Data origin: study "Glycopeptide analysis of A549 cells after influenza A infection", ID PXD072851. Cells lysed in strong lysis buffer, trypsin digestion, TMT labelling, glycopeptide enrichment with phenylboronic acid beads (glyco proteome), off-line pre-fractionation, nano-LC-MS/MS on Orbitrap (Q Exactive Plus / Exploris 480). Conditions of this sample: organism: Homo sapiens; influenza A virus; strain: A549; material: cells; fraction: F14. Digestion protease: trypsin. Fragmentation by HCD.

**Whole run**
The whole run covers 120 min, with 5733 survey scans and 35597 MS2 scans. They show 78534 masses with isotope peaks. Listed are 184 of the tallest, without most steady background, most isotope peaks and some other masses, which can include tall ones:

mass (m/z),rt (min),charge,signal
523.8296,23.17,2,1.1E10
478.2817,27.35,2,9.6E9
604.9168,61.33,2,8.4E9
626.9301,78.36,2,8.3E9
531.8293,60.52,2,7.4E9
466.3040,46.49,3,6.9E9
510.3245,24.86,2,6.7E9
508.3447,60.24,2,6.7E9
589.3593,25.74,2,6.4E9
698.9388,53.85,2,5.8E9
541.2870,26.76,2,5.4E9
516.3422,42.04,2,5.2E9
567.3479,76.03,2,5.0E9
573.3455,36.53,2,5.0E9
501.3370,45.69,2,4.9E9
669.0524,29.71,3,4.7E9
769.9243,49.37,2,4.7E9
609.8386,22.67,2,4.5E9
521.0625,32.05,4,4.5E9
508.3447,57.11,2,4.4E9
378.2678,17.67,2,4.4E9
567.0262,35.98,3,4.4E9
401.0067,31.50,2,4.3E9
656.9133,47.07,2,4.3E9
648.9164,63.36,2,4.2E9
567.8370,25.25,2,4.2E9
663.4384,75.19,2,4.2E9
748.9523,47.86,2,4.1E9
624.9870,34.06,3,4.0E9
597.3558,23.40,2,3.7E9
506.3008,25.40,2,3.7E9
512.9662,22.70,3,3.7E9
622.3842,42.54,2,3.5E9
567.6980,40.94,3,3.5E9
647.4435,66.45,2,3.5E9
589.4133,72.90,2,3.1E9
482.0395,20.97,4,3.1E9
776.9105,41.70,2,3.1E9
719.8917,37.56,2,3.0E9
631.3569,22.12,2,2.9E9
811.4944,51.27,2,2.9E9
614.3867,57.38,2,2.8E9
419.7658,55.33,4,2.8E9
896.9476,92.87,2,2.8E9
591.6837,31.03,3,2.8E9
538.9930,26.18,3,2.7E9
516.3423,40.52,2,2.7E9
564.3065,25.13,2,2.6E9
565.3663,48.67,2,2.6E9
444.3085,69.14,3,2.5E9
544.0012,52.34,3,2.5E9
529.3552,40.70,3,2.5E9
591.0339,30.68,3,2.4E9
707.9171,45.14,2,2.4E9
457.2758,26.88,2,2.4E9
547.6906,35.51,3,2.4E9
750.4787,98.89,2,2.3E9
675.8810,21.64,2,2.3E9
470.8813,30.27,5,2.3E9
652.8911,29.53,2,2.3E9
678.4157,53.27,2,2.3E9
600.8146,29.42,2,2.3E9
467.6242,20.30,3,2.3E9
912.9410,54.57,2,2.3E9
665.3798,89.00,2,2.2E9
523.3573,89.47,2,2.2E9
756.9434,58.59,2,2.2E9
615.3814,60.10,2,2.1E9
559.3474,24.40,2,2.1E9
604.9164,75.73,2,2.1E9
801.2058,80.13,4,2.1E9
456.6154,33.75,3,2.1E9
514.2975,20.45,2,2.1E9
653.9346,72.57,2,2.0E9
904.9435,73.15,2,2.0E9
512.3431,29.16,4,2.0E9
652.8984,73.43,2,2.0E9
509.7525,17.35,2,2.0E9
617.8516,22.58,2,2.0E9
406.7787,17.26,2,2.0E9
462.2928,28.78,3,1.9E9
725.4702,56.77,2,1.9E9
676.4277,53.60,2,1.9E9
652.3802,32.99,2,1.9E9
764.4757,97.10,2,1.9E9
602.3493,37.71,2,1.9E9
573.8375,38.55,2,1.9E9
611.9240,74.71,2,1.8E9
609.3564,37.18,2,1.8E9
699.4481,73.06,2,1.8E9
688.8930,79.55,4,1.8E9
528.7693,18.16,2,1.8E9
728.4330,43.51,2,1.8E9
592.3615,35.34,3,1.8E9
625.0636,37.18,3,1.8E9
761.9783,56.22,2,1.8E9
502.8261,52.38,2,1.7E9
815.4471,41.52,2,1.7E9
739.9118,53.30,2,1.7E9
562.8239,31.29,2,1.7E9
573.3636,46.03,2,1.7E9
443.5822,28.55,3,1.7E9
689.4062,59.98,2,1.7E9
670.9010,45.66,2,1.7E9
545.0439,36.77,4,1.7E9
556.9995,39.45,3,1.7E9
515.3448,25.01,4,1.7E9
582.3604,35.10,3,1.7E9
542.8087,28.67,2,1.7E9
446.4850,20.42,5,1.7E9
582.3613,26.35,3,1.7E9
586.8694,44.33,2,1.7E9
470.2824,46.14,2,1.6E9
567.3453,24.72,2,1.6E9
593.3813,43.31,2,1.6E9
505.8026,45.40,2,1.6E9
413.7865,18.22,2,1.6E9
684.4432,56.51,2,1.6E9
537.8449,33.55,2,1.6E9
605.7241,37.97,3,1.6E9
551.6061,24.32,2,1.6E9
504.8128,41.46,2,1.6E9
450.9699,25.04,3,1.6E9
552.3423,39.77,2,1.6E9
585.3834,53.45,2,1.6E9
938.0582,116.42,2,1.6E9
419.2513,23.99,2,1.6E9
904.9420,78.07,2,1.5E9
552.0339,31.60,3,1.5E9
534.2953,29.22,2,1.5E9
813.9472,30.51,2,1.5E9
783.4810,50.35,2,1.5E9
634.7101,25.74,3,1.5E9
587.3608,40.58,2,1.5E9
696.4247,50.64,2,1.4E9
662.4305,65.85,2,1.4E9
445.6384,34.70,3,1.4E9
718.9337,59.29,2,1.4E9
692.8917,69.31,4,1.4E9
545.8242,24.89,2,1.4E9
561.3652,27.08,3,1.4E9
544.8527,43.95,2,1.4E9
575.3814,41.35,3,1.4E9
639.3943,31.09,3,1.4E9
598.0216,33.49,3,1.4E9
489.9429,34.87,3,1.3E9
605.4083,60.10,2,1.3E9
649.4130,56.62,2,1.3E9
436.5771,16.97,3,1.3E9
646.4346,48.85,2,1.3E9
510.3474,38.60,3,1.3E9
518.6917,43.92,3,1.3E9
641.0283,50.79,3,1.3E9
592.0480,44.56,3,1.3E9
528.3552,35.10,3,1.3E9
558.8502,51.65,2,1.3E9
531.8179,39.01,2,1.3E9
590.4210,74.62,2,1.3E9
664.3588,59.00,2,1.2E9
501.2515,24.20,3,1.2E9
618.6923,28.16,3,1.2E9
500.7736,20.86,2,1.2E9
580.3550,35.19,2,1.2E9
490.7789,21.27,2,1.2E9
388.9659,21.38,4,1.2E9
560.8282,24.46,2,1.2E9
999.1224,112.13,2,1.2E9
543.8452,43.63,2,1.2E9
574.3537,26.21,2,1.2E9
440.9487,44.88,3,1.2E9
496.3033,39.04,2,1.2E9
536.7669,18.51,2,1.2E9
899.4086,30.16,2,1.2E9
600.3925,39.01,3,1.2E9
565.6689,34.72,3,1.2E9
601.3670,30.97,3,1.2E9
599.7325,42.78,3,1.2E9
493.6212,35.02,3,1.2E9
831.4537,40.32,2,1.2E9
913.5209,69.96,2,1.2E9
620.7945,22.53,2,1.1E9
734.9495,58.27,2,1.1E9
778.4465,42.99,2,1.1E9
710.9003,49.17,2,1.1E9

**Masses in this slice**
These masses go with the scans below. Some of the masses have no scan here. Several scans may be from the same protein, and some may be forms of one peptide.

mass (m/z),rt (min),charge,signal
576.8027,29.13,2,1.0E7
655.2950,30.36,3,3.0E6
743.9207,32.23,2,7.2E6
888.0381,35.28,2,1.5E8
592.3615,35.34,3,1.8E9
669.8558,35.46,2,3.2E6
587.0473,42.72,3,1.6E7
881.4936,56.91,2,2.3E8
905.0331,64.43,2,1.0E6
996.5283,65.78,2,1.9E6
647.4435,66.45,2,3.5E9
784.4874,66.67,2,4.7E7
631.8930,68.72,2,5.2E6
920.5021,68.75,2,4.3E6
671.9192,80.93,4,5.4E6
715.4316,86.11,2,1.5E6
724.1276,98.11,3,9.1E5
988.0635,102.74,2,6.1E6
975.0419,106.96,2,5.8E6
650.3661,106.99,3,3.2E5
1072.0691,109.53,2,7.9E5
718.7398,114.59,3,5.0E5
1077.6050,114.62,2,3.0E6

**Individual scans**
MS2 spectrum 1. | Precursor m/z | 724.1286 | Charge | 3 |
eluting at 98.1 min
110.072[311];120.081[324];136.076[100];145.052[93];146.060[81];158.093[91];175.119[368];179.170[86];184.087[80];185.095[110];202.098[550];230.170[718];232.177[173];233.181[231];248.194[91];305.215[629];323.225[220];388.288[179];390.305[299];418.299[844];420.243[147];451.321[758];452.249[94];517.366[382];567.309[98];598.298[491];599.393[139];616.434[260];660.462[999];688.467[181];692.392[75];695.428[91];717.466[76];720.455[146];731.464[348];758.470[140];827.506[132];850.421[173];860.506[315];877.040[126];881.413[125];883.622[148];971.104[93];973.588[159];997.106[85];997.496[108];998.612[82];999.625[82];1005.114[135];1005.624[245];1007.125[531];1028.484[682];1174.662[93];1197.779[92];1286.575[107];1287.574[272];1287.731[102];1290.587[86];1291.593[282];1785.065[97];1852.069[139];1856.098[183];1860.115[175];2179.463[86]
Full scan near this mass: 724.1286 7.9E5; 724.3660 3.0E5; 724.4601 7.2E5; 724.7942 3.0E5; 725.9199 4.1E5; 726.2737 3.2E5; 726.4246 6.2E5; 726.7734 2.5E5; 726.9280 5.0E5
Fragment annotation: 418.299 b1, 451.321 y1, 305.215 tag ion, 517.366 b2, 731.464 b4, 860.506 b5, 390.305 a1, 616.434 b3, 973.588 b6, 883.622 y2, 720.455 y7++, 599.393 y5++, 827.506 y9++, 877.040 y10++, 1174.662 b8, 1197.779 y5
Match: [TMTpro]-IVVDELSNLK[TMTpro]K[TMTpro], probability 99%
Source protein: ASNSD1 upstream open reading frame protein (ASDURF, L0R819)

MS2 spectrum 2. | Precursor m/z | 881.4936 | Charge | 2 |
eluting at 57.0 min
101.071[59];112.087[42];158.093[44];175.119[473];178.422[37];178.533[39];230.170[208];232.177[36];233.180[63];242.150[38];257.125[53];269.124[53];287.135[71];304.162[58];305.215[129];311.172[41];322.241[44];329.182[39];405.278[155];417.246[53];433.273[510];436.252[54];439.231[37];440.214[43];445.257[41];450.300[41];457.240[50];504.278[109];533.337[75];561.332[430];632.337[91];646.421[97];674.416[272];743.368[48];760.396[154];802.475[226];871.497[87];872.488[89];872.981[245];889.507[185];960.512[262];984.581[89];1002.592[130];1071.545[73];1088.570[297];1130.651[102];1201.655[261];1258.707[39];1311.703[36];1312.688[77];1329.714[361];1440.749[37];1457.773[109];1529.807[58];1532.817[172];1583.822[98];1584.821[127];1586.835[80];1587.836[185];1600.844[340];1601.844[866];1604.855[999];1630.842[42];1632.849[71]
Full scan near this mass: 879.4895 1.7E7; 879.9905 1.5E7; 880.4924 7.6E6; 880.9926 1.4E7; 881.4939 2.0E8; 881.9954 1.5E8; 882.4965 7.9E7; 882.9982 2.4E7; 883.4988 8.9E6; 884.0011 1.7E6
Fragment annotation: 433.273 b1, 175.119 y1, 561.332 b2, 1329.714 y11, 1088.570 y9, 674.416 b3, 960.512 y8, 1201.655 y10, 872.981 prec-NH3++, 802.475 b4, 889.507 b5, 405.278 a1, 760.396 y6, 1002.592 b6, 305.215 tag ion, 504.278 y4, 1130.651 b7, 646.421 a3, 632.337 y5, 872.488 prec-H2O++, 984.581 b6-H2O, 871.497 b5-H2O, 1312.688 y11-NH3, 533.337 a2, 1071.545 y9-NH3, 287.135 y2-NH3, 101.071 immonium Q, 304.162 y2, 257.125 QQ internal, 417.246 y3, 457.240 QIQS internal, 743.368 y6-NH3, 158.093 y1-NH3, 112.087 immonium R-NH3, 311.172 IQS-H2O internal, 1258.707 b8, 329.182 IQS internal, 242.150 QI internal, 1311.703 y11-H2O
Match: [TMTpro]-QQIQSIQQSIER, probability 99%
Source protein: NHP2-like protein 1 (SNU13, P55769)

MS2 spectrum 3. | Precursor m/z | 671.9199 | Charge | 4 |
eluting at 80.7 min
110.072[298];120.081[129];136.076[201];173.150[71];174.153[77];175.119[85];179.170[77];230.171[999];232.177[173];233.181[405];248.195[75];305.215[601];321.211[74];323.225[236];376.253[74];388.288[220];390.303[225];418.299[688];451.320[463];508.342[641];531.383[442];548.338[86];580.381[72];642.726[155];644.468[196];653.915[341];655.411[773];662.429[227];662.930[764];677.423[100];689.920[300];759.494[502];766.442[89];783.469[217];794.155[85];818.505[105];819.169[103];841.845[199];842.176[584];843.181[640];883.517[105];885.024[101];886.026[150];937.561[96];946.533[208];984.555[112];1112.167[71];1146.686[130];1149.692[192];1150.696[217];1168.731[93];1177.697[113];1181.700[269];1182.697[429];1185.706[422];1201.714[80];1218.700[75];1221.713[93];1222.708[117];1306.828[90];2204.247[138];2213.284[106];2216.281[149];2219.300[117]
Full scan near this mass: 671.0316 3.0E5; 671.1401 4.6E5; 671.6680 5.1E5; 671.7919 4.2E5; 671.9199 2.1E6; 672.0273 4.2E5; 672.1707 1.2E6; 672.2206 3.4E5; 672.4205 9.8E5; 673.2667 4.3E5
Fragment annotation: 655.411 y3, 418.299 b1, 508.342 y2, 305.215 tag ion, 759.494 b4, 451.320 y1, 531.383 b2, 653.915 b6++, 689.920 y6++, 390.303 a1, 783.469 y4, 946.533 y5, 136.076 immonium Y, 644.468 b3, 642.726 y8+++, 120.081 immonium F, 677.423 b9+++, 1306.828 b6, 766.442 y4-NH3, 580.381 b7+++
Match: [TMTpro]-LILDK[TMTpro]DK[TMTpro]YQFGK[TMTpro], probability 99%
Source protein: Unconventional myosin-Va (MYO5A, Q9Y4I1)

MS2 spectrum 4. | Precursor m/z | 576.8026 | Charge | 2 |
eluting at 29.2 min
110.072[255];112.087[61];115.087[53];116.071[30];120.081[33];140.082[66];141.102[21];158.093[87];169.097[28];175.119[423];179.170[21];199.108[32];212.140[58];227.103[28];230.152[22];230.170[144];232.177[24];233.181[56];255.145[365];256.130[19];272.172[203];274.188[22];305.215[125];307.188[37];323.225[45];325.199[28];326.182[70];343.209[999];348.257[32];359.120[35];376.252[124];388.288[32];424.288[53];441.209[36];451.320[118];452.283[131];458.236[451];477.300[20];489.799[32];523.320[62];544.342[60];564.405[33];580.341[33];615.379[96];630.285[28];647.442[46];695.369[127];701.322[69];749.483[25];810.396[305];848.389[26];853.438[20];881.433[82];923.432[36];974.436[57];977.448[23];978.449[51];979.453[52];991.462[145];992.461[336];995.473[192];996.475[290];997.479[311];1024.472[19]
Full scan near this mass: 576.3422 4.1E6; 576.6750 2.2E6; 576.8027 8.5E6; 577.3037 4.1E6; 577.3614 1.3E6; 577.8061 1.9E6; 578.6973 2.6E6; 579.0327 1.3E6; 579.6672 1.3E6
Fragment annotation: 343.209 y3, 458.236 y4, 175.119 y1, 255.145 y2-NH3, 810.396 b5, 272.172 y2, 452.283 b1, 695.369 b4, 305.215 tag ion, 158.093 y1-NH3, 881.433 b6, 326.182 y3-NH3, 701.322 y7, 523.320 b2, 112.087 immonium R-NH3, 424.288 a1, 441.209 y4-NH3, 359.120 AGDD internal, 580.341 b3, 120.081 immonium F, 169.097 AP internal, 325.199 y3-H2O, 630.285 y6, 141.102 AP-CO internal, 853.438 a6
Match: [TMTpro]-FAGDDAPR, probability 99%
Source protein: Actin, cytoplasmic 2 (ACTG1, P63261) (or a close relative)

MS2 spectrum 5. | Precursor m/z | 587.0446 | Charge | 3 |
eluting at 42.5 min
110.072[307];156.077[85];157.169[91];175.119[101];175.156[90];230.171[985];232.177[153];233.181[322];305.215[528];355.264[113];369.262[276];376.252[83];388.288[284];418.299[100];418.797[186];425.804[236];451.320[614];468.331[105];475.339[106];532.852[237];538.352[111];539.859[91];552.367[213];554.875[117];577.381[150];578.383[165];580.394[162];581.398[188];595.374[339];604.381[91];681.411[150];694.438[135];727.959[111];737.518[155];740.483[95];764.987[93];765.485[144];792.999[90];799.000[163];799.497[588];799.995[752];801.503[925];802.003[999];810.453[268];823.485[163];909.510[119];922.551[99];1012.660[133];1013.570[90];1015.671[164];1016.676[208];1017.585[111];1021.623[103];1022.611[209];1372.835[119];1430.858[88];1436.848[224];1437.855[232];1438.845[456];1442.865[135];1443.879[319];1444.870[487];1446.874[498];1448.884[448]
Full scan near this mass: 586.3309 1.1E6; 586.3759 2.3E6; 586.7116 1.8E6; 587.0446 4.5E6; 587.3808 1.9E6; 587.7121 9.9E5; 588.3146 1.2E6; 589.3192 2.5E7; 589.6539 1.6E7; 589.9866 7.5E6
Fragment annotation: 451.320 y1, 305.215 tag ion, 595.374 b5-H2O++, 369.262 b1++, 810.453 y4, 425.804 b2++, 552.367 y2, 1022.611 y6, 737.518 b1, 681.411 y3, 475.339 b3++, 539.859 b4++, 604.381 b5++
Match: [TMTpro]-K[TMTpro]LVEETK[TMTpro], probability 99%
Source protein: Unconventional myosin-Va (MYO5A, Q9Y4I1)

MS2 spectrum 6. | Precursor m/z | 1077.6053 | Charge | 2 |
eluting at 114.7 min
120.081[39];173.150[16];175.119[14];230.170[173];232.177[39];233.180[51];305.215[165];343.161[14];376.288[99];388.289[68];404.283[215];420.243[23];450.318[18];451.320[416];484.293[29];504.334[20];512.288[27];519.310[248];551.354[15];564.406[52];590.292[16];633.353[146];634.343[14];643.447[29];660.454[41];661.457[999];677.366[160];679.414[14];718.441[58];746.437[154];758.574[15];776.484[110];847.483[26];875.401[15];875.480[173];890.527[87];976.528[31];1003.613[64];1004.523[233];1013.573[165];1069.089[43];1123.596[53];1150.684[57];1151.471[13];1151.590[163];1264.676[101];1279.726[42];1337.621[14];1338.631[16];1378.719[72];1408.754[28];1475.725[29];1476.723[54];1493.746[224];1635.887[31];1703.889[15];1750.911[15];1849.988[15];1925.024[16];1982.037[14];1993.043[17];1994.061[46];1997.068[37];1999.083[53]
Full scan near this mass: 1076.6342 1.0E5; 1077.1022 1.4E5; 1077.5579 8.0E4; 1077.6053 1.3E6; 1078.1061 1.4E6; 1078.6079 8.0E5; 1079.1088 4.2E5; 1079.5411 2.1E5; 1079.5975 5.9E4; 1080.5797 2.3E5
Fragment annotation: 661.457 y3, 451.320 y1, 519.310 b2, 1004.523 b6, 1493.746 b10, 404.283 b1, 875.480 b5, 305.215 tag ion, 1151.590 b7, 746.437 b4, 633.353 b3, 776.484 y4, 1264.676 b8, 376.288 a1, 890.527 y5, 1378.719 b9, 1003.613 y6, 718.441 a4, 1150.684 y7, 1476.723 b10-NH3, 1123.596 a7, 564.406 y2, 1069.089 prec-NH3++, 1279.726 y8, 120.081 immonium F, 976.528 a6, 1635.887 y11, 1475.725 b10-H2O, 643.447 y3-H2O, 1408.754 y9, 847.483 a5, 1750.911 y12, 1703.889 b12, 343.161 DNL internal
Match: [TMTpro]-VDNLEEFLNDPLK[TMTpro], probability 99%
Source protein: General transcription factor 3C polypeptide 1 (GTF3C1, Q12789)

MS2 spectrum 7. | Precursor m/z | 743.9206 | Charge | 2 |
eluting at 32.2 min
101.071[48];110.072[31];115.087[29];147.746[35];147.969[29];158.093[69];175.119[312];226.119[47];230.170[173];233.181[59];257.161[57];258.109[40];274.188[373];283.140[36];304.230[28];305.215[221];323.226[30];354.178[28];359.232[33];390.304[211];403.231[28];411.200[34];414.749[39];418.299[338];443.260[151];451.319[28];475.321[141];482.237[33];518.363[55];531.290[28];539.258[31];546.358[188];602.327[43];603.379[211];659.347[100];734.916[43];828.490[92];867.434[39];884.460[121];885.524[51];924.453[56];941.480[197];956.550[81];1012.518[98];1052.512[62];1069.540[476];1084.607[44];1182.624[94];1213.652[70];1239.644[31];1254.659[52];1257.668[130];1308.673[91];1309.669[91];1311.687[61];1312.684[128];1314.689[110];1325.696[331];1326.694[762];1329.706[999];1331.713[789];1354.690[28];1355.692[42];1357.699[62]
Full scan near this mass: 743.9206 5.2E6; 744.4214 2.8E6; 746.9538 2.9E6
Fragment annotation: 1069.540 y11, 274.188 y2, 418.299 b1, 175.119 y1, 305.215 tag ion, 390.304 a1, 603.379 b4, 941.480 y9, 546.358 b3, 475.321 b2, 884.460 y8, 659.347 y6, 1012.518 y10, 828.490 b6, 956.550 b8, 1213.652 b10, 158.093 y1-NH3, 1052.512 y11-NH3, 257.161 y2-NH3, 924.453 y9-NH3, 518.363 a3, 101.071 immonium Q, 226.119 PQ internal, 1084.607 b9, 602.327 y5, 734.916 prec-H2O++, 258.109 QE internal, 867.434 y8-NH3, 283.140 GPQ internal, 482.237 PQGAQ internal, 354.178 AGPQ internal, 531.290 y4, 403.231 y3
Match: [TMTpro]-LGAGPQGAQEVR, probability 99%
Source protein: Ribosomal protein S6 kinase alpha-4 (RPS6KA4, O75676)

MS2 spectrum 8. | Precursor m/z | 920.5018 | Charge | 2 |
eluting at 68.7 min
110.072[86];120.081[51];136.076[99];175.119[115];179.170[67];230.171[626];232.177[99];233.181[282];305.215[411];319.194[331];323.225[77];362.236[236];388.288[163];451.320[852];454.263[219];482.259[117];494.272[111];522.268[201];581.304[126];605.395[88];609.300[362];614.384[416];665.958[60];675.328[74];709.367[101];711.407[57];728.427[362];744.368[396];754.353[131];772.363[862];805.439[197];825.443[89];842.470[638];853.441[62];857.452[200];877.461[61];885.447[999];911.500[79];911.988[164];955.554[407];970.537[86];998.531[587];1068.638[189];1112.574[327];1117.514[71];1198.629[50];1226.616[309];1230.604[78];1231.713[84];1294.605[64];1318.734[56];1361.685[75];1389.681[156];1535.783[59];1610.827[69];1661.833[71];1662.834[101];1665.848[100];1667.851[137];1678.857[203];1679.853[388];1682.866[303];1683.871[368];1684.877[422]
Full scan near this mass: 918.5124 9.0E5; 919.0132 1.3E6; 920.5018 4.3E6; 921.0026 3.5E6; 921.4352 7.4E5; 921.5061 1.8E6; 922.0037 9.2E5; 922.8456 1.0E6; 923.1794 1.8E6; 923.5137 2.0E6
Fragment annotation: 885.447 b5, 772.363 b4, 451.320 y1, 842.470 y4, 998.531 b6, 614.384 y2, 305.215 tag ion, 955.554 y5, 744.368 a4, 609.300 b3, 728.427 y3, 1112.574 b7, 1226.616 b8, 362.236 b1, 522.268 b2, 857.452 a5, 1068.638 y6, 911.988 prec-NH3++, 1389.681 b9, 754.353 b4-H2O, 581.304 a3, 494.272 a2, 136.076 immonium Y, 825.443 y4-NH3, 970.537 a6, 911.500 prec-H2O++, 1361.685 a9, 711.407 y3-NH3, 1318.734 y8, 1198.629 a8
Match: [TMTpro]-GC[Carbamidomethyl]SYLLNNYK[TMTpro], probability 99%
Source protein: Dol-P-Man:Man(7)GlcNAc(2)-PP-Dol alpha-1,6-mannosyltransferase (ALG12, Q9BV10)

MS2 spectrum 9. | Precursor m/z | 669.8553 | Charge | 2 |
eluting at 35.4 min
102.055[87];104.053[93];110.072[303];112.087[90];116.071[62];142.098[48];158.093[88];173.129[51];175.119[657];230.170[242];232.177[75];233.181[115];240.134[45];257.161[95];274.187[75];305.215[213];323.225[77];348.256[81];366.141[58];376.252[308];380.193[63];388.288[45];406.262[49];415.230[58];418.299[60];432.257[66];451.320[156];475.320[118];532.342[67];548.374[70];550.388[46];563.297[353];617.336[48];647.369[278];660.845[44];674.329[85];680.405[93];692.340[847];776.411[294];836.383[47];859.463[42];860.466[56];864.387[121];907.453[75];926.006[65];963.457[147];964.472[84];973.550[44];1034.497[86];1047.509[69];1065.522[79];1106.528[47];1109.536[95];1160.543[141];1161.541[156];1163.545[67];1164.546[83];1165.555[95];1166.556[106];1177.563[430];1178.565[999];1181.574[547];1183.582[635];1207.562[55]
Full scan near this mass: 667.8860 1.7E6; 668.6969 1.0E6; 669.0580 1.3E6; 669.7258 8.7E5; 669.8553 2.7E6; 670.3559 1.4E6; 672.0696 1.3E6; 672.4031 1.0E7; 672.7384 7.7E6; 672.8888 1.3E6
Fragment annotation: 692.340 y6, 175.119 y1, 563.297 y5, 376.252 b1, 776.411 b5, 647.369 b4, 305.215 tag ion, 963.457 y9, 864.387 y8, 475.320 b2, 257.161 y2-NH3, 104.053 immonium M, 112.087 immonium R-NH3, 158.093 y1-NH3, 102.055 immonium E, 674.329 y6-H2O, 964.472 b7, 348.256 a1, 1065.522 b8, 274.187 y2, 907.453 b6, 1047.509 b8-H2O, 532.342 b3, 432.257 y4, 415.230 y4-NH3, 660.845 prec-H2O++
Match: [TMTpro]-AVGDEMGTVR, probability 99%
Source protein: Serine/threonine-protein kinase 4 (STK4, Q13043)

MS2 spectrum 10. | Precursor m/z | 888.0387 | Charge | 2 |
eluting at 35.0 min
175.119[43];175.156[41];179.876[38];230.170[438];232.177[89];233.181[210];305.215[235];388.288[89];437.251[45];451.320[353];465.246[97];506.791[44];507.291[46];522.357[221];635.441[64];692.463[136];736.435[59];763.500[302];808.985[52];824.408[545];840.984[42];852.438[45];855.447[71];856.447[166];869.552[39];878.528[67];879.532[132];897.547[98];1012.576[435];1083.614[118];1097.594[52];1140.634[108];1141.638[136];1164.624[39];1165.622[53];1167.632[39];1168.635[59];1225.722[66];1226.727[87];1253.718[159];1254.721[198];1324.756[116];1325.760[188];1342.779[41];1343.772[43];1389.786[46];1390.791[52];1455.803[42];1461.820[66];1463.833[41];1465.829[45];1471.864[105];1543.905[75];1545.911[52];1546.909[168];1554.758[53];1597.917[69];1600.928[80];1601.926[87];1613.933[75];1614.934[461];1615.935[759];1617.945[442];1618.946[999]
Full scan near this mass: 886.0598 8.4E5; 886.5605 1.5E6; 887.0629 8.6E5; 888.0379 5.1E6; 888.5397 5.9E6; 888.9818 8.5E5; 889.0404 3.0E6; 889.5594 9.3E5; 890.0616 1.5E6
Fragment annotation: 1012.576 b3, 451.320 y1, 763.500 y5, 305.215 tag ion, 522.357 y2, 1254.721 b6 iso1, 1325.760 b7 iso1, 1253.718 b6, 692.463 y4, 1141.638 b5 iso1, 879.532 prec-NH3++, 1083.614 b4, 1324.756 b7, 1140.634 b5, 897.547 b2, 465.246 b1, 1226.727 a6 iso1, 878.528 y6, 1225.722 a6, 635.441 y3, 437.251 a1, 869.552 a2
Match: [TMTpro]-C[Carbamidomethyl]K[TMTpro]DAGLAK[TMTpro], probability 99%
Source protein: Aldo-keto reductase family 1 member C1 (AKR1C1, Q04828) (or a close relative)

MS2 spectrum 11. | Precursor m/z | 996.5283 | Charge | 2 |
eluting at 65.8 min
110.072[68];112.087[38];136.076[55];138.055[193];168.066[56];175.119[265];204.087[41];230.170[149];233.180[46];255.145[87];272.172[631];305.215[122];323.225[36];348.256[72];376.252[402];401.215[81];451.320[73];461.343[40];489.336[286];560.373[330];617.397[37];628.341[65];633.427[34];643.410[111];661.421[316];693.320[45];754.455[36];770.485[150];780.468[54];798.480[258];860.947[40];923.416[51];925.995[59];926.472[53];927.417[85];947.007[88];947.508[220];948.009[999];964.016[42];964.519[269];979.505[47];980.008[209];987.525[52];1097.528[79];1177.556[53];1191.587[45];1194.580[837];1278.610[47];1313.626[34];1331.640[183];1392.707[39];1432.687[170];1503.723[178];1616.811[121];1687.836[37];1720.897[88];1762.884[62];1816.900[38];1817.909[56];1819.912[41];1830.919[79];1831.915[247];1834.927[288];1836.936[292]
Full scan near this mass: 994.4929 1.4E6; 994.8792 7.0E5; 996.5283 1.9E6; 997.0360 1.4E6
Fragment annotation: 1194.580 y10, 272.172 y2, 376.252 b1, 560.373 b3, 661.421 b4, 489.336 b2, 175.119 y1, 798.480 b5, 1331.640 y11, 1503.723 y13, 1432.687 y12, 770.485 a5, 305.215 tag ion, 1616.811 y14, 643.410 b4-H2O, 1720.897 b13, 255.145 y2-NH3, 927.417 y7, 401.215 y3, 1097.528 y9, 348.256 a1, 110.072 immonium H, 136.076 immonium Y, 780.468 b5-H2O, 1177.556 y10-NH3, 987.525 prec-H2O++, 693.320 y5, 461.343 a2, 860.947 b13++, 112.087 immonium R-NH3, 633.427 a4, 1313.626 y11-H2O
Match: [TMTpro]-ALATHPGISFYEEPR, probability 99%
Source protein: General transcription factor 3C polypeptide 1 (GTF3C1, Q12789)

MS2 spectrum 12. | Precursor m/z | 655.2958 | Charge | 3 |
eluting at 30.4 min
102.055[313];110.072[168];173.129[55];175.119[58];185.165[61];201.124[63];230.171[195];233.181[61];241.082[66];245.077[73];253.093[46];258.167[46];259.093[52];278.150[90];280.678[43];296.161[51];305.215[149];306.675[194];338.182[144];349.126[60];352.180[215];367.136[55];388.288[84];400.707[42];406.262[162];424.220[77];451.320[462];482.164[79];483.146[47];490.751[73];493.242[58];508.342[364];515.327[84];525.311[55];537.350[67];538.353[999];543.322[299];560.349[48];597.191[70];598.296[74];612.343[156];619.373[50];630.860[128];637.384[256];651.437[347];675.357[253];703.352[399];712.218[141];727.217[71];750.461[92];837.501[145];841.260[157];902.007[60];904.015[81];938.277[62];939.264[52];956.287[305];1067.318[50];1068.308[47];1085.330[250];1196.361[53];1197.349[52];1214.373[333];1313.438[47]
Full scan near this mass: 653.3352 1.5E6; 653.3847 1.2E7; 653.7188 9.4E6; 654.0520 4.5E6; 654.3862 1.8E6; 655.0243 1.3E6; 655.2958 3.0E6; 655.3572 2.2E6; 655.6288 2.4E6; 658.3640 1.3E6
Fragment annotation: 538.353 y2, 451.320 y1, 651.437 y3, 1214.373 b10, 102.055 immonium E, 956.287 b8, 1085.330 b9, 110.072 immonium H, 841.260 b7, 305.215 tag ion, 712.218 b6, 482.164 b4, 245.077 DE internal, 597.191 b5, 241.082 EE-H2O internal, 201.124 IS internal, 938.277 b8-H2O, 349.126 b3-H2O, 367.136 b3, 173.129 IS-CO internal, 1196.361 b10-H2O, 259.093 EE internal, 939.264 b8-NH3, 1197.349 b10-NH3, 1067.318 b9-H2O, 1313.438 b11, 1068.308 b9-NH3, 483.146 DHDD internal, 253.093 DH internal
Match: NDHDDDEDEEVISK[TMTpro], probability 99%
Source protein: General transcription factor 3C polypeptide 1 (GTF3C1, Q12789)

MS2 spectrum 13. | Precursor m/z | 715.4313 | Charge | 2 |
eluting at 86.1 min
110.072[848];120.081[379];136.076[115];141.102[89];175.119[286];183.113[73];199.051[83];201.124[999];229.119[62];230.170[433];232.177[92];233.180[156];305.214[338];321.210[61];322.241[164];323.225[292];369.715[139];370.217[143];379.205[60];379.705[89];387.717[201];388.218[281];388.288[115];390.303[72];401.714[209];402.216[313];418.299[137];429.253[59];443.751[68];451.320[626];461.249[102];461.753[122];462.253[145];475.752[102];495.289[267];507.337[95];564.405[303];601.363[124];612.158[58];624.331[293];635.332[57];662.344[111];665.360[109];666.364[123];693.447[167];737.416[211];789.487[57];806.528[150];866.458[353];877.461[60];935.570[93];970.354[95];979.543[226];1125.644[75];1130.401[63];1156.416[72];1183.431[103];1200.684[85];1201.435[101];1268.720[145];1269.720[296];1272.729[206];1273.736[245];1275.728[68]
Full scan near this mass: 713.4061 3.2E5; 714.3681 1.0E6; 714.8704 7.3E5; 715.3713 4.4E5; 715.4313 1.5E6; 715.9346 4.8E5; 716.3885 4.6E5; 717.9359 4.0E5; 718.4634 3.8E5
Fragment annotation: 451.320 y1, 120.081 immonium F, 866.458 b5, 305.214 tag ion, 564.405 y2, 624.331 b3, 979.543 b6, 737.416 b4, 693.447 y3, 806.528 y4
Match: [TMTpro]-DGFLELK[TMTpro], probability 40% / something unlisted, probability 60%
Source protein: T-cell surface protein tactile (CD96, P40200), if the peptide is right

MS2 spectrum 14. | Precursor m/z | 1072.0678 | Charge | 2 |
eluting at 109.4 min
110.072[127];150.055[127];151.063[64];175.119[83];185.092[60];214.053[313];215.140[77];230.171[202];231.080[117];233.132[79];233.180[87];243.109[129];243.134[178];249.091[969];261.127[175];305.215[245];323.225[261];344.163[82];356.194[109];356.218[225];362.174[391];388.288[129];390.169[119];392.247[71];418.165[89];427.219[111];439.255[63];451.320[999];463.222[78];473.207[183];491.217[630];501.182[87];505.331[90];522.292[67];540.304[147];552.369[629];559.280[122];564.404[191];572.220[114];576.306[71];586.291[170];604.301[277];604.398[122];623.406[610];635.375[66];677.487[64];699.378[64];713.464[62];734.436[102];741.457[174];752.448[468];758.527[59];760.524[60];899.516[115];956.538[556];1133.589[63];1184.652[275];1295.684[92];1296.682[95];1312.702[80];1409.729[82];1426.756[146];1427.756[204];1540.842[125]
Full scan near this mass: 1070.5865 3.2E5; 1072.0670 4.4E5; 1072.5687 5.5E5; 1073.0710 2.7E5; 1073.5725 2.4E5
Fragment annotation: 451.320 y1, 249.091 b2, 491.217 b4, 552.369 y2, 623.406 y3, 956.538 y6, 752.448 y4, 362.174 b3, 604.301 b5, 1184.652 y8, 305.215 tag ion, 356.218 LEL internal, 1427.756 y10 iso1, 473.207 b4-H2O, 243.134 LE internal, 261.127 M[Oxidation]L internal, 586.291 b5-H2O, 540.304 b5-CH4SO, 1426.756 y10, 243.109 NQ internal, 390.169 M[Oxidation]LE internal, 231.080 b2-H2O, 899.516 y5, 427.219 b4-CH4SO, 356.194 LNQ internal, 734.436 y4-H2O, 1296.682 y9-NH3 iso1, 1295.684 y9-NH3, 344.163 b3-H2O, 1409.729 y10-NH3, 1312.702 y9, 233.132 M[Oxidation]L-CO internal, 463.222 a4, 215.140 LE-CO internal, 576.306 a5, 699.378 b6-H2O, 185.092 b2-CH4SO
Match: TM[Oxidation]LELLNQLDGFEATK[TMTpro], probability 99%
Source protein: 26S proteasome regulatory subunit 8 (PSMC5, P62195)

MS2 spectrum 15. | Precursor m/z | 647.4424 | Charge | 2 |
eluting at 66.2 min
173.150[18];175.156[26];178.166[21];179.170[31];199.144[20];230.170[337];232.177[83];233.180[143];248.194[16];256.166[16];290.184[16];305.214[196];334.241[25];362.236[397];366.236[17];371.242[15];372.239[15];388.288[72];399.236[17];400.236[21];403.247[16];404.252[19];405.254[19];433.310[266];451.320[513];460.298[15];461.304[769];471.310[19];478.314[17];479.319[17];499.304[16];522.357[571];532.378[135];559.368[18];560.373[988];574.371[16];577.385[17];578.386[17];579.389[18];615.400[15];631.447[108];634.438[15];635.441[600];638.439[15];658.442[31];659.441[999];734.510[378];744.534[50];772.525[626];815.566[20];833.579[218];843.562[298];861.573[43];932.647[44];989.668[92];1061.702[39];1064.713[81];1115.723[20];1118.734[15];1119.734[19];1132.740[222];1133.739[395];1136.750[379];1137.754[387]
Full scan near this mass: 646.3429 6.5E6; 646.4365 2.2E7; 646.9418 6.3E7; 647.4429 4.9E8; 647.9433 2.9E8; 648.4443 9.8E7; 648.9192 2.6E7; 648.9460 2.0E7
Fragment annotation: 659.441 b4, 560.373 b3, 461.304 b2, 772.525 b5, 635.441 y3, 522.357 y2, 451.320 y1, 362.236 b1, 734.510 y4, 843.562 b6, 433.310 a2, 833.579 y5, 305.214 tag ion, 532.378 a3, 631.447 a4, 744.534 a5, 932.647 y6, 334.241 a1, 199.144 VV internal, 815.566 a6, 638.439 prec-H2O++
Match: [TMTpro]-GVVVLAK[TMTpro], probability 99%
Source protein: Aldo-keto reductase family 1 member C1 (AKR1C1, Q04828) (or a close relative)

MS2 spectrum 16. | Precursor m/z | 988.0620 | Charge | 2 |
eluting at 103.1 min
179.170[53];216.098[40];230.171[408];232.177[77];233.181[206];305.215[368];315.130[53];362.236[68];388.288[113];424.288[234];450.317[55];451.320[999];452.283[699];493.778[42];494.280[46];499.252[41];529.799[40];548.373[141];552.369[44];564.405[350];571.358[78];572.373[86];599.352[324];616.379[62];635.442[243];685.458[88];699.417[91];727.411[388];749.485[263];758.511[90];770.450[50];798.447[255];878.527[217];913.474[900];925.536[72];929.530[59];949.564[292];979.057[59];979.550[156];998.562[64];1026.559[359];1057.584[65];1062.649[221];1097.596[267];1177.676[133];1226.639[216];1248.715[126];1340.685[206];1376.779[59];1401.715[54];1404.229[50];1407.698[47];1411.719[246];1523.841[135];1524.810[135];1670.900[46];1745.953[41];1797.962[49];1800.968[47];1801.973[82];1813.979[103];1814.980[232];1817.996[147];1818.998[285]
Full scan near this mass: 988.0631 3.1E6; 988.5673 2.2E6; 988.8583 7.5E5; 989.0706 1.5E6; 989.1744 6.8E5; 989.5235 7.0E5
Fragment annotation: 451.320 y1, 913.474 b5, 452.283 b1, 727.411 b3, 305.215 tag ion, 1026.559 b6, 564.405 y2, 599.352 b2, 949.564 y6, 1097.596 b7, 749.485 y4, 798.447 b4, 1411.719 b10, 635.442 y3, 424.288 a1, 1062.649 y7, 878.527 y5, 1226.639 b8, 1340.685 b9, 979.550 prec-NH3++, 1524.810 b11, 1523.841 y11, 1177.676 y8, 1248.715 y9, 699.417 a3, 571.358 a2, 998.562 a6, 979.057 prec-H2O++, 1376.779 y10, 315.130 QAD internal, 770.450 a4
Match: [TMTpro]-FFQADIAENALK[TMTpro], probability 99%
Source protein: Arginine-hydroxylase NDUFAF5, mitochondrial (NDUFAF5, Q5TEU4)

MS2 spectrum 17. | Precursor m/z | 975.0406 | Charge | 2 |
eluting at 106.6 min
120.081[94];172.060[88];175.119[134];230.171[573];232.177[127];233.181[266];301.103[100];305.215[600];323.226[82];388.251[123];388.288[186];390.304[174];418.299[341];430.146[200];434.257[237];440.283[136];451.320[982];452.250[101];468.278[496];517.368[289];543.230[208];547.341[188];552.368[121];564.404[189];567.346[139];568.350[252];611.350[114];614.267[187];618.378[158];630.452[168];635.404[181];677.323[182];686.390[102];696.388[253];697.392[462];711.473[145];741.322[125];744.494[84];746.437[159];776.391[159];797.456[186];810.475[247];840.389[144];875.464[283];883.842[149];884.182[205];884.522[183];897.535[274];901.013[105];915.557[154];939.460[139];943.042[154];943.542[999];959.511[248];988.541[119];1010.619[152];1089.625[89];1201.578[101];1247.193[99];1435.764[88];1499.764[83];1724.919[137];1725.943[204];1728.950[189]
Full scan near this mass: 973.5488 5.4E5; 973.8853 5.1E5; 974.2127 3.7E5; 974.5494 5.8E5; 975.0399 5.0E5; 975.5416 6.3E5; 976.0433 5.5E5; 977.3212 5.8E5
Fragment annotation: 451.320 y1, 305.215 tag ion, 875.464 b5-CH4SO, 897.535 y5, 564.404 y2, 677.323 b3-CH4SO, 776.391 b4-CH4SO, 943.042 prec-CH4SO++, 1010.619 y6, 711.473 y3, 840.389 b4, 939.460 b5, 741.322 b3, 988.541 b6-CH4SO, 452.250 b1, 120.081 immonium F
Match: [TMTpro]-M[Oxidation]C[Carbamidomethyl]EVVLGEFLK[TMTpro], probability 99%
Source protein: Protein VAC14 homolog (VAC14, Q08AM6)

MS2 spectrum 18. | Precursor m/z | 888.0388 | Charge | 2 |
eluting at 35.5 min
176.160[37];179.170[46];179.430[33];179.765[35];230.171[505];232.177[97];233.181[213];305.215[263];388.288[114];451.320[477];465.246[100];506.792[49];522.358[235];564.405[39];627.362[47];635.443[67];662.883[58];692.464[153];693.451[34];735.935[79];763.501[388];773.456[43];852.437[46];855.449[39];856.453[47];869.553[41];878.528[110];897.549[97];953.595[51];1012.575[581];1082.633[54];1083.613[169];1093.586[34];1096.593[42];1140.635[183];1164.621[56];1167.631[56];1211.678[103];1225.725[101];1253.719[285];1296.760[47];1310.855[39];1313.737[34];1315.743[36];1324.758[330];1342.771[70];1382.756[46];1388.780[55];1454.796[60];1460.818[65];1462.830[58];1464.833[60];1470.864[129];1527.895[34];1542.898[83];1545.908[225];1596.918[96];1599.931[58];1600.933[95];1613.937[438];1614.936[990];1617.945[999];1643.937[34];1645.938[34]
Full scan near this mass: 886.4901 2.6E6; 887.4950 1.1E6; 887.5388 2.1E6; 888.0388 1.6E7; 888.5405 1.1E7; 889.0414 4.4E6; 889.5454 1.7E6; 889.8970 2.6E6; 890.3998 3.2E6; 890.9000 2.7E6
The same precursor as scan 10. The peaks in common include that scan's b6, b7, y1, y2, y3, y4, y5 and y6.
Fragment annotation: 1012.575 b3, 451.320 y1, 763.501 y5, 1324.758 b7, 1253.719 b6, 305.215 tag ion, 522.358 y2, 1140.635 b5, 1083.613 b4, 692.464 y4, 878.528 y6, 1225.725 a6, 465.246 b1, 897.549 b2, 635.443 y3, 662.883 b7++, 627.362 b6++, 1296.760 a7, 869.553 a2
Match: [TMTpro]-C[Carbamidomethyl]K[TMTpro]DAGLAK[TMTpro], probability 99%
Source protein: Aldo-keto reductase family 1 member C1 (AKR1C1, Q04828) (or a close relative)

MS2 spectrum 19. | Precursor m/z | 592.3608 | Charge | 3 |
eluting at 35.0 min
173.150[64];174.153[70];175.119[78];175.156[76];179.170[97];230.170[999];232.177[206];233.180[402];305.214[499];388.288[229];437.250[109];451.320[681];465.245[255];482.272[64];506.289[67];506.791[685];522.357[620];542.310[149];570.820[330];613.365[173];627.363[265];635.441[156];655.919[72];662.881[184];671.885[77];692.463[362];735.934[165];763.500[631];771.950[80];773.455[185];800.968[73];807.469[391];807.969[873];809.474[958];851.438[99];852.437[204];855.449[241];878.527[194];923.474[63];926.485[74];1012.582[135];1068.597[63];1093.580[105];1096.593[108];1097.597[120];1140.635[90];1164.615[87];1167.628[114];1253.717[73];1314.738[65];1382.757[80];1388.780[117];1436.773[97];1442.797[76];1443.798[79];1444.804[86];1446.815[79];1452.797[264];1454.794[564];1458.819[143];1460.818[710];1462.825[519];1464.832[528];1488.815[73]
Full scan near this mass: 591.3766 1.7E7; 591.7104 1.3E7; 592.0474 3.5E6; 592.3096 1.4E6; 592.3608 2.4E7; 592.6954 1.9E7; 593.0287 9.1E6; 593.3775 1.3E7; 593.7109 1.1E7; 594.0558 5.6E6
The same neutral mass as scan 10, at another charge and at about the same time. Shared peaks include that scan's b5, b6, y1, y2, y3, y4, y5 and y6.
Fragment annotation: 506.791 b3++, 451.320 y1, 763.500 y5, 522.357 y2, 305.214 tag ion, 692.463 y4, 570.820 b5++, 627.363 b6++, 465.245 b1, 878.527 y6, 662.881 b7++, 635.441 y3, 542.310 b4++, 1012.582 b3, 437.250 a1, 1140.635 b5, 1253.717 b6, 655.919 y7++
Match: [TMTpro]-C[Carbamidomethyl]K[TMTpro]DAGLAK[TMTpro], probability 99%
Source protein: Aldo-keto reductase family 1 member C1 (AKR1C1, Q04828) (or a close relative)

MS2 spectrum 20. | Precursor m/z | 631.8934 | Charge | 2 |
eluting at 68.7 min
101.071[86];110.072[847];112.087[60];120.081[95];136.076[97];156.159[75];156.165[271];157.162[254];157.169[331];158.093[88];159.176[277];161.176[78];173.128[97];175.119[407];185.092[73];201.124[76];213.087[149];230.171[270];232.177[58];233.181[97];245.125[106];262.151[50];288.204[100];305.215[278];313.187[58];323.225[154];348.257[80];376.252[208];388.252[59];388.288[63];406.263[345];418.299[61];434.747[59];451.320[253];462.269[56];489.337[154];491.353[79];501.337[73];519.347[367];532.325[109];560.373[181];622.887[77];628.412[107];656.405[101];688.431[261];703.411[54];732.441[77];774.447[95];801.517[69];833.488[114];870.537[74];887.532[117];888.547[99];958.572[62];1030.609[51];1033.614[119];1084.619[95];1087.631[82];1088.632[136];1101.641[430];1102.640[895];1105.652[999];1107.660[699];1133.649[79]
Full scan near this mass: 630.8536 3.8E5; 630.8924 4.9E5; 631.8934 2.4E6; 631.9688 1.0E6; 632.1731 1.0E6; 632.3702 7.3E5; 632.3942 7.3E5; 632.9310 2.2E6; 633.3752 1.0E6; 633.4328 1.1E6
Fragment annotation: 175.119 y1, 305.215 tag ion, 688.431 b4, 376.252 b1, 560.373 b3, 489.337 b2, 887.532 y8, 245.125 y2-NH3, 888.547 b6, 774.447 y7, 158.093 y1-NH3, 101.071 immonium Q, 348.257 a1, 622.887 prec-H2O++, 870.537 b6-H2O, 801.517 b5, 112.087 immonium R-NH3, 462.269 y4, 703.411 y6, 262.151 y2
Match: [TMTpro]-ALAQLSLSR, probability 99%
Source protein: Nicotinate phosphoribosyltransferase (NAPRT, Q6XQN6)

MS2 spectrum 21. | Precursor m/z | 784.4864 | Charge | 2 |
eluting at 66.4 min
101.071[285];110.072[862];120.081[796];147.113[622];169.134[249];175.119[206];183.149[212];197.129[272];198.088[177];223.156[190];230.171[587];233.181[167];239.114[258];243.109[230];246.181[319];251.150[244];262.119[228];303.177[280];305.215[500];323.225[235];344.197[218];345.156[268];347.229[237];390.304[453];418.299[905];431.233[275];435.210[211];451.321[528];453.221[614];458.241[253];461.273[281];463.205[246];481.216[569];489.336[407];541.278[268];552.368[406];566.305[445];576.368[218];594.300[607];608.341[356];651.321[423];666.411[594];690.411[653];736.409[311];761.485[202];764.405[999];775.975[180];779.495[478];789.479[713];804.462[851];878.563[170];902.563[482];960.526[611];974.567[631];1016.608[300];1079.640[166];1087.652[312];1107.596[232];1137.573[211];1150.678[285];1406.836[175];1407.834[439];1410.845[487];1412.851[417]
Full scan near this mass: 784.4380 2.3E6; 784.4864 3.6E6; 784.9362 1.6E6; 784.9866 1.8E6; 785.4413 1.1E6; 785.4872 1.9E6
Fragment annotation: 418.299 b1, 789.479 b5, 690.411 b4, 666.411 y3, 451.321 y1, 305.215 tag ion, 902.563 b6, 779.495 y4, 390.304 a1, 489.336 b2, 552.368 y2, 1016.608 b7, 1150.678 y8, 576.368 b3, 761.485 y4-H2O, 775.975 prec-NH3++, 878.563 y5, 1079.640 y7
Match: [TMTpro]-IASNVLNTK[TMTpro], probability 99%
Source protein: General transcription factor 3C polypeptide 1 (GTF3C1, Q12789)

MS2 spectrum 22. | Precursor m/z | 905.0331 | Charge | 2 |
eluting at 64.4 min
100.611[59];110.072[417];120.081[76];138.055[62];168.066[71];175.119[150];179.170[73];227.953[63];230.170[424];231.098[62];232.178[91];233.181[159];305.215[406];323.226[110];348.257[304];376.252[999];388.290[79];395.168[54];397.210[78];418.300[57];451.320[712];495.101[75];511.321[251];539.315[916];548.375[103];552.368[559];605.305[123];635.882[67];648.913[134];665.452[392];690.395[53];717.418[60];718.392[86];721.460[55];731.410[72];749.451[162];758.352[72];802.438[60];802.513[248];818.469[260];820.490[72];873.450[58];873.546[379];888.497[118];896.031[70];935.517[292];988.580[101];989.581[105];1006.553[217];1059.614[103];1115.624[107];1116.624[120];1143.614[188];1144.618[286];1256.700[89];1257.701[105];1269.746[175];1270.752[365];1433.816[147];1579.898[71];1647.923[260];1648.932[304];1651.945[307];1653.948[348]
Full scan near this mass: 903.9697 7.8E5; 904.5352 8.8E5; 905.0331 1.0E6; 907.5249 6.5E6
Fragment annotation: 376.252 b1, 539.315 b2, 451.320 y1, 552.368 y2, 110.072 immonium H, 305.215 tag ion, 665.452 y3, 873.546 y5, 1270.752 y9 iso1, 348.257 a1, 935.517 b6, 1144.618 b8 iso1, 511.321 a2, 802.513 y4, 1006.553 b7, 1143.614 b8, 1269.746 y9, 749.451 b4, 605.305 PLADAH internal, 1116.624 a8 iso1, 1115.624 a8, 989.581 y6 iso1, 1257.701 b9 iso1, 1059.614 y7, 988.580 y6, 1256.700 b9, 397.210 PLAD internal, 820.490 b5, 721.460 a4, 395.168 ADAH internal
Match: [TMTpro]-AYPLADAHLTK[TMTpro] via the M+1 peak, probability 99%
Source protein: NHP2-like protein 1 (SNU13, P55769)

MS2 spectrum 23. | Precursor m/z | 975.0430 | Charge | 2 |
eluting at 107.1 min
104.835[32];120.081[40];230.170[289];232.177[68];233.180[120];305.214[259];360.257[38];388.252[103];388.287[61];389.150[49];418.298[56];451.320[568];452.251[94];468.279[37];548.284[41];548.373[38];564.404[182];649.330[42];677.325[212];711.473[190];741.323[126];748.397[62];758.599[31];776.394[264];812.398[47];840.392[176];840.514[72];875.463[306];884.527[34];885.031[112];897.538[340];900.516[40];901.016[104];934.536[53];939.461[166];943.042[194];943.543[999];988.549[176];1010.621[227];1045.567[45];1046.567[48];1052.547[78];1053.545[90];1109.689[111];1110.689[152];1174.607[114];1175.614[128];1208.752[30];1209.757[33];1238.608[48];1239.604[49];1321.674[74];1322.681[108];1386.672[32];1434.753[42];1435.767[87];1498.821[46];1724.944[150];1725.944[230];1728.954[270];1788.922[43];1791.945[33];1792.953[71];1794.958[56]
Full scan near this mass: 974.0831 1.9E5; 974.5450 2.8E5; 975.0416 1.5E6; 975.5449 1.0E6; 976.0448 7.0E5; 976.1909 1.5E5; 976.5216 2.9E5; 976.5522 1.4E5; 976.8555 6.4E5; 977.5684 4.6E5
The same precursor as scan 17. Recurring here: scan 17's b3, b4, b5, y1, y2, y3, y5 and y6.
Fragment annotation: 451.320 y1, 897.538 y5, 875.463 b5-CH4SO, 776.394 b4-CH4SO, 305.214 tag ion, 1010.621 y6, 677.325 b3-CH4SO, 943.042 prec-CH4SO++, 711.473 y3, 564.404 y2, 988.549 b6-CH4SO, 840.392 b4, 939.461 b5, 1110.689 y7 iso1, 1175.614 b8-CH4SO iso1, 741.323 b3, 1174.607 b8-CH4SO, 1109.689 y7, 1322.681 b9-CH4SO iso1, 452.251 b1, 1053.545 b6 iso1, 1052.547 b6, 1321.674 b9-CH4SO, 840.514 y4, 389.150 C[Carbamidomethyl]EV internal, 1239.604 b8 iso1, 1238.608 b8, 1046.567 b7-CH4SO iso1, 812.398 a4, 1045.567 b7-CH4SO, 548.284 b2-CH4SO, 120.081 immonium F, 1209.757 y8 iso1, 1208.752 y8
Match: [TMTpro]-M[Oxidation]C[Carbamidomethyl]EVVLGEFLK[TMTpro], probability 99%
Source protein: Protein VAC14 homolog (VAC14, Q08AM6)

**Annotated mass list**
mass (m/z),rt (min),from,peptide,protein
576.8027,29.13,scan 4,[TMTpro]-FAGDDAPR,ACTG1 (or a close relative)
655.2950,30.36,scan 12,NDHDDDEDEEVISK[TMTpro],GTF3C1
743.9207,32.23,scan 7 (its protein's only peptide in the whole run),[TMTpro]-LGAGPQGAQEVR,RPS6KA4 (rests on one peptide)
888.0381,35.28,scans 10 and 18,[TMTpro]-C[Carbamidomethyl]K[TMTpro]DAGLAK[TMTpro],AKR1C1 (or a close relative)
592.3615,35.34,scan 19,[TMTpro]-C[Carbamidomethyl]K[TMTpro]DAGLAK[TMTpro],AKR1C1 (or a close relative)
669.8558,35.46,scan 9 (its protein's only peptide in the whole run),[TMTpro]-AVGDEMGTVR,STK4 (rests on one peptide)
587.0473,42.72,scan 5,[TMTpro]-K[TMTpro]LVEETK[TMTpro],MYO5A
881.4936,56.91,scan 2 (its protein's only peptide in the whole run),[TMTpro]-QQIQSIQQSIER,SNU13 (rests on one peptide)
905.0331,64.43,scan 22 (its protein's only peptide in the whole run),[TMTpro]-AYPLADAHLTK[TMTpro] via the M+1 peak,SNU13 (rests on one peptide)
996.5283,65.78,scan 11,[TMTpro]-ALATHPGISFYEEPR,GTF3C1
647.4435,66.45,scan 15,[TMTpro]-GVVVLAK[TMTpro],AKR1C1 (or a close relative)
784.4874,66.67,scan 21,[TMTpro]-IASNVLNTK[TMTpro],GTF3C1
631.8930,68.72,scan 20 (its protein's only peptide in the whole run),[TMTpro]-ALAQLSLSR,NAPRT (rests on one peptide)
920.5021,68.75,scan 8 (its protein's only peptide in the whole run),[TMTpro]-GC[Carbamidomethyl]SYLLNNYK[TMTpro],ALG12 (rests on one peptide)
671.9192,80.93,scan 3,[TMTpro]-LILDK[TMTpro]DK[TMTpro]YQFGK[TMTpro],MYO5A
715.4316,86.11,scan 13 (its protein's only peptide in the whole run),[TMTpro]-DGFLELK[TMTpro] (only a guess),"CD96, if the peptide is right (rests on one peptide)"
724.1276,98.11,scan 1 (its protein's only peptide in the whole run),[TMTpro]-IVVDELSNLK[TMTpro]K[TMTpro],ASDURF (rests on one peptide)
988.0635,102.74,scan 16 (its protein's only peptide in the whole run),[TMTpro]-FFQADIAENALK[TMTpro],NDUFAF5 (rests on one peptide)
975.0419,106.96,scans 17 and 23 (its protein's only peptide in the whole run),[TMTpro]-M[Oxidation]C[Carbamidomethyl]EVVLGEFLK[TMTpro],VAC14 (rests on one peptide)
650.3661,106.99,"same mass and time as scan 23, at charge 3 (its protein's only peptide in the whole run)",[TMTpro]-M[Oxidation]C[Carbamidomethyl]EVVLGEFLK[TMTpro],VAC14 (rests on one peptide)
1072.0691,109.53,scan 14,TM[Oxidation]LELLNQLDGFEATK[TMTpro],PSMC5
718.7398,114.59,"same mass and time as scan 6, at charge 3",[TMTpro]-VDNLEEFLNDPLK[TMTpro],GTF3C1
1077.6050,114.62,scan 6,[TMTpro]-VDNLEEFLNDPLK[TMTpro],GTF3C1

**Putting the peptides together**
- Scans 2 and 22: 2 peptides of NHP2-like protein 1 (SNU13, P55769). These scans cover residues 10-20 and 114-125 of its 128 residues.
- Scans 3 and 5: 2 peptides of Unconventional myosin-Va (MYO5A, Q9Y4I1). These scans cover residues 734-745 and 1059-1065 of its 1855 residues.
- Scans 6, 11, 12 and 21: 4 peptides of General transcription factor 3C polypeptide 1 (GTF3C1, Q12789). These scans cover residues 50-64, 342-355, 927-939 and 1278-1286 of its 2109 residues.
- Scans 10, 15, 18 and 19: 2 peptides of Aldo-keto reductase family 1 member C1 (AKR1C1, Q04828). These scans cover residues 154-161 and 264-270 of its 323 residues. Each could also come from a close relative.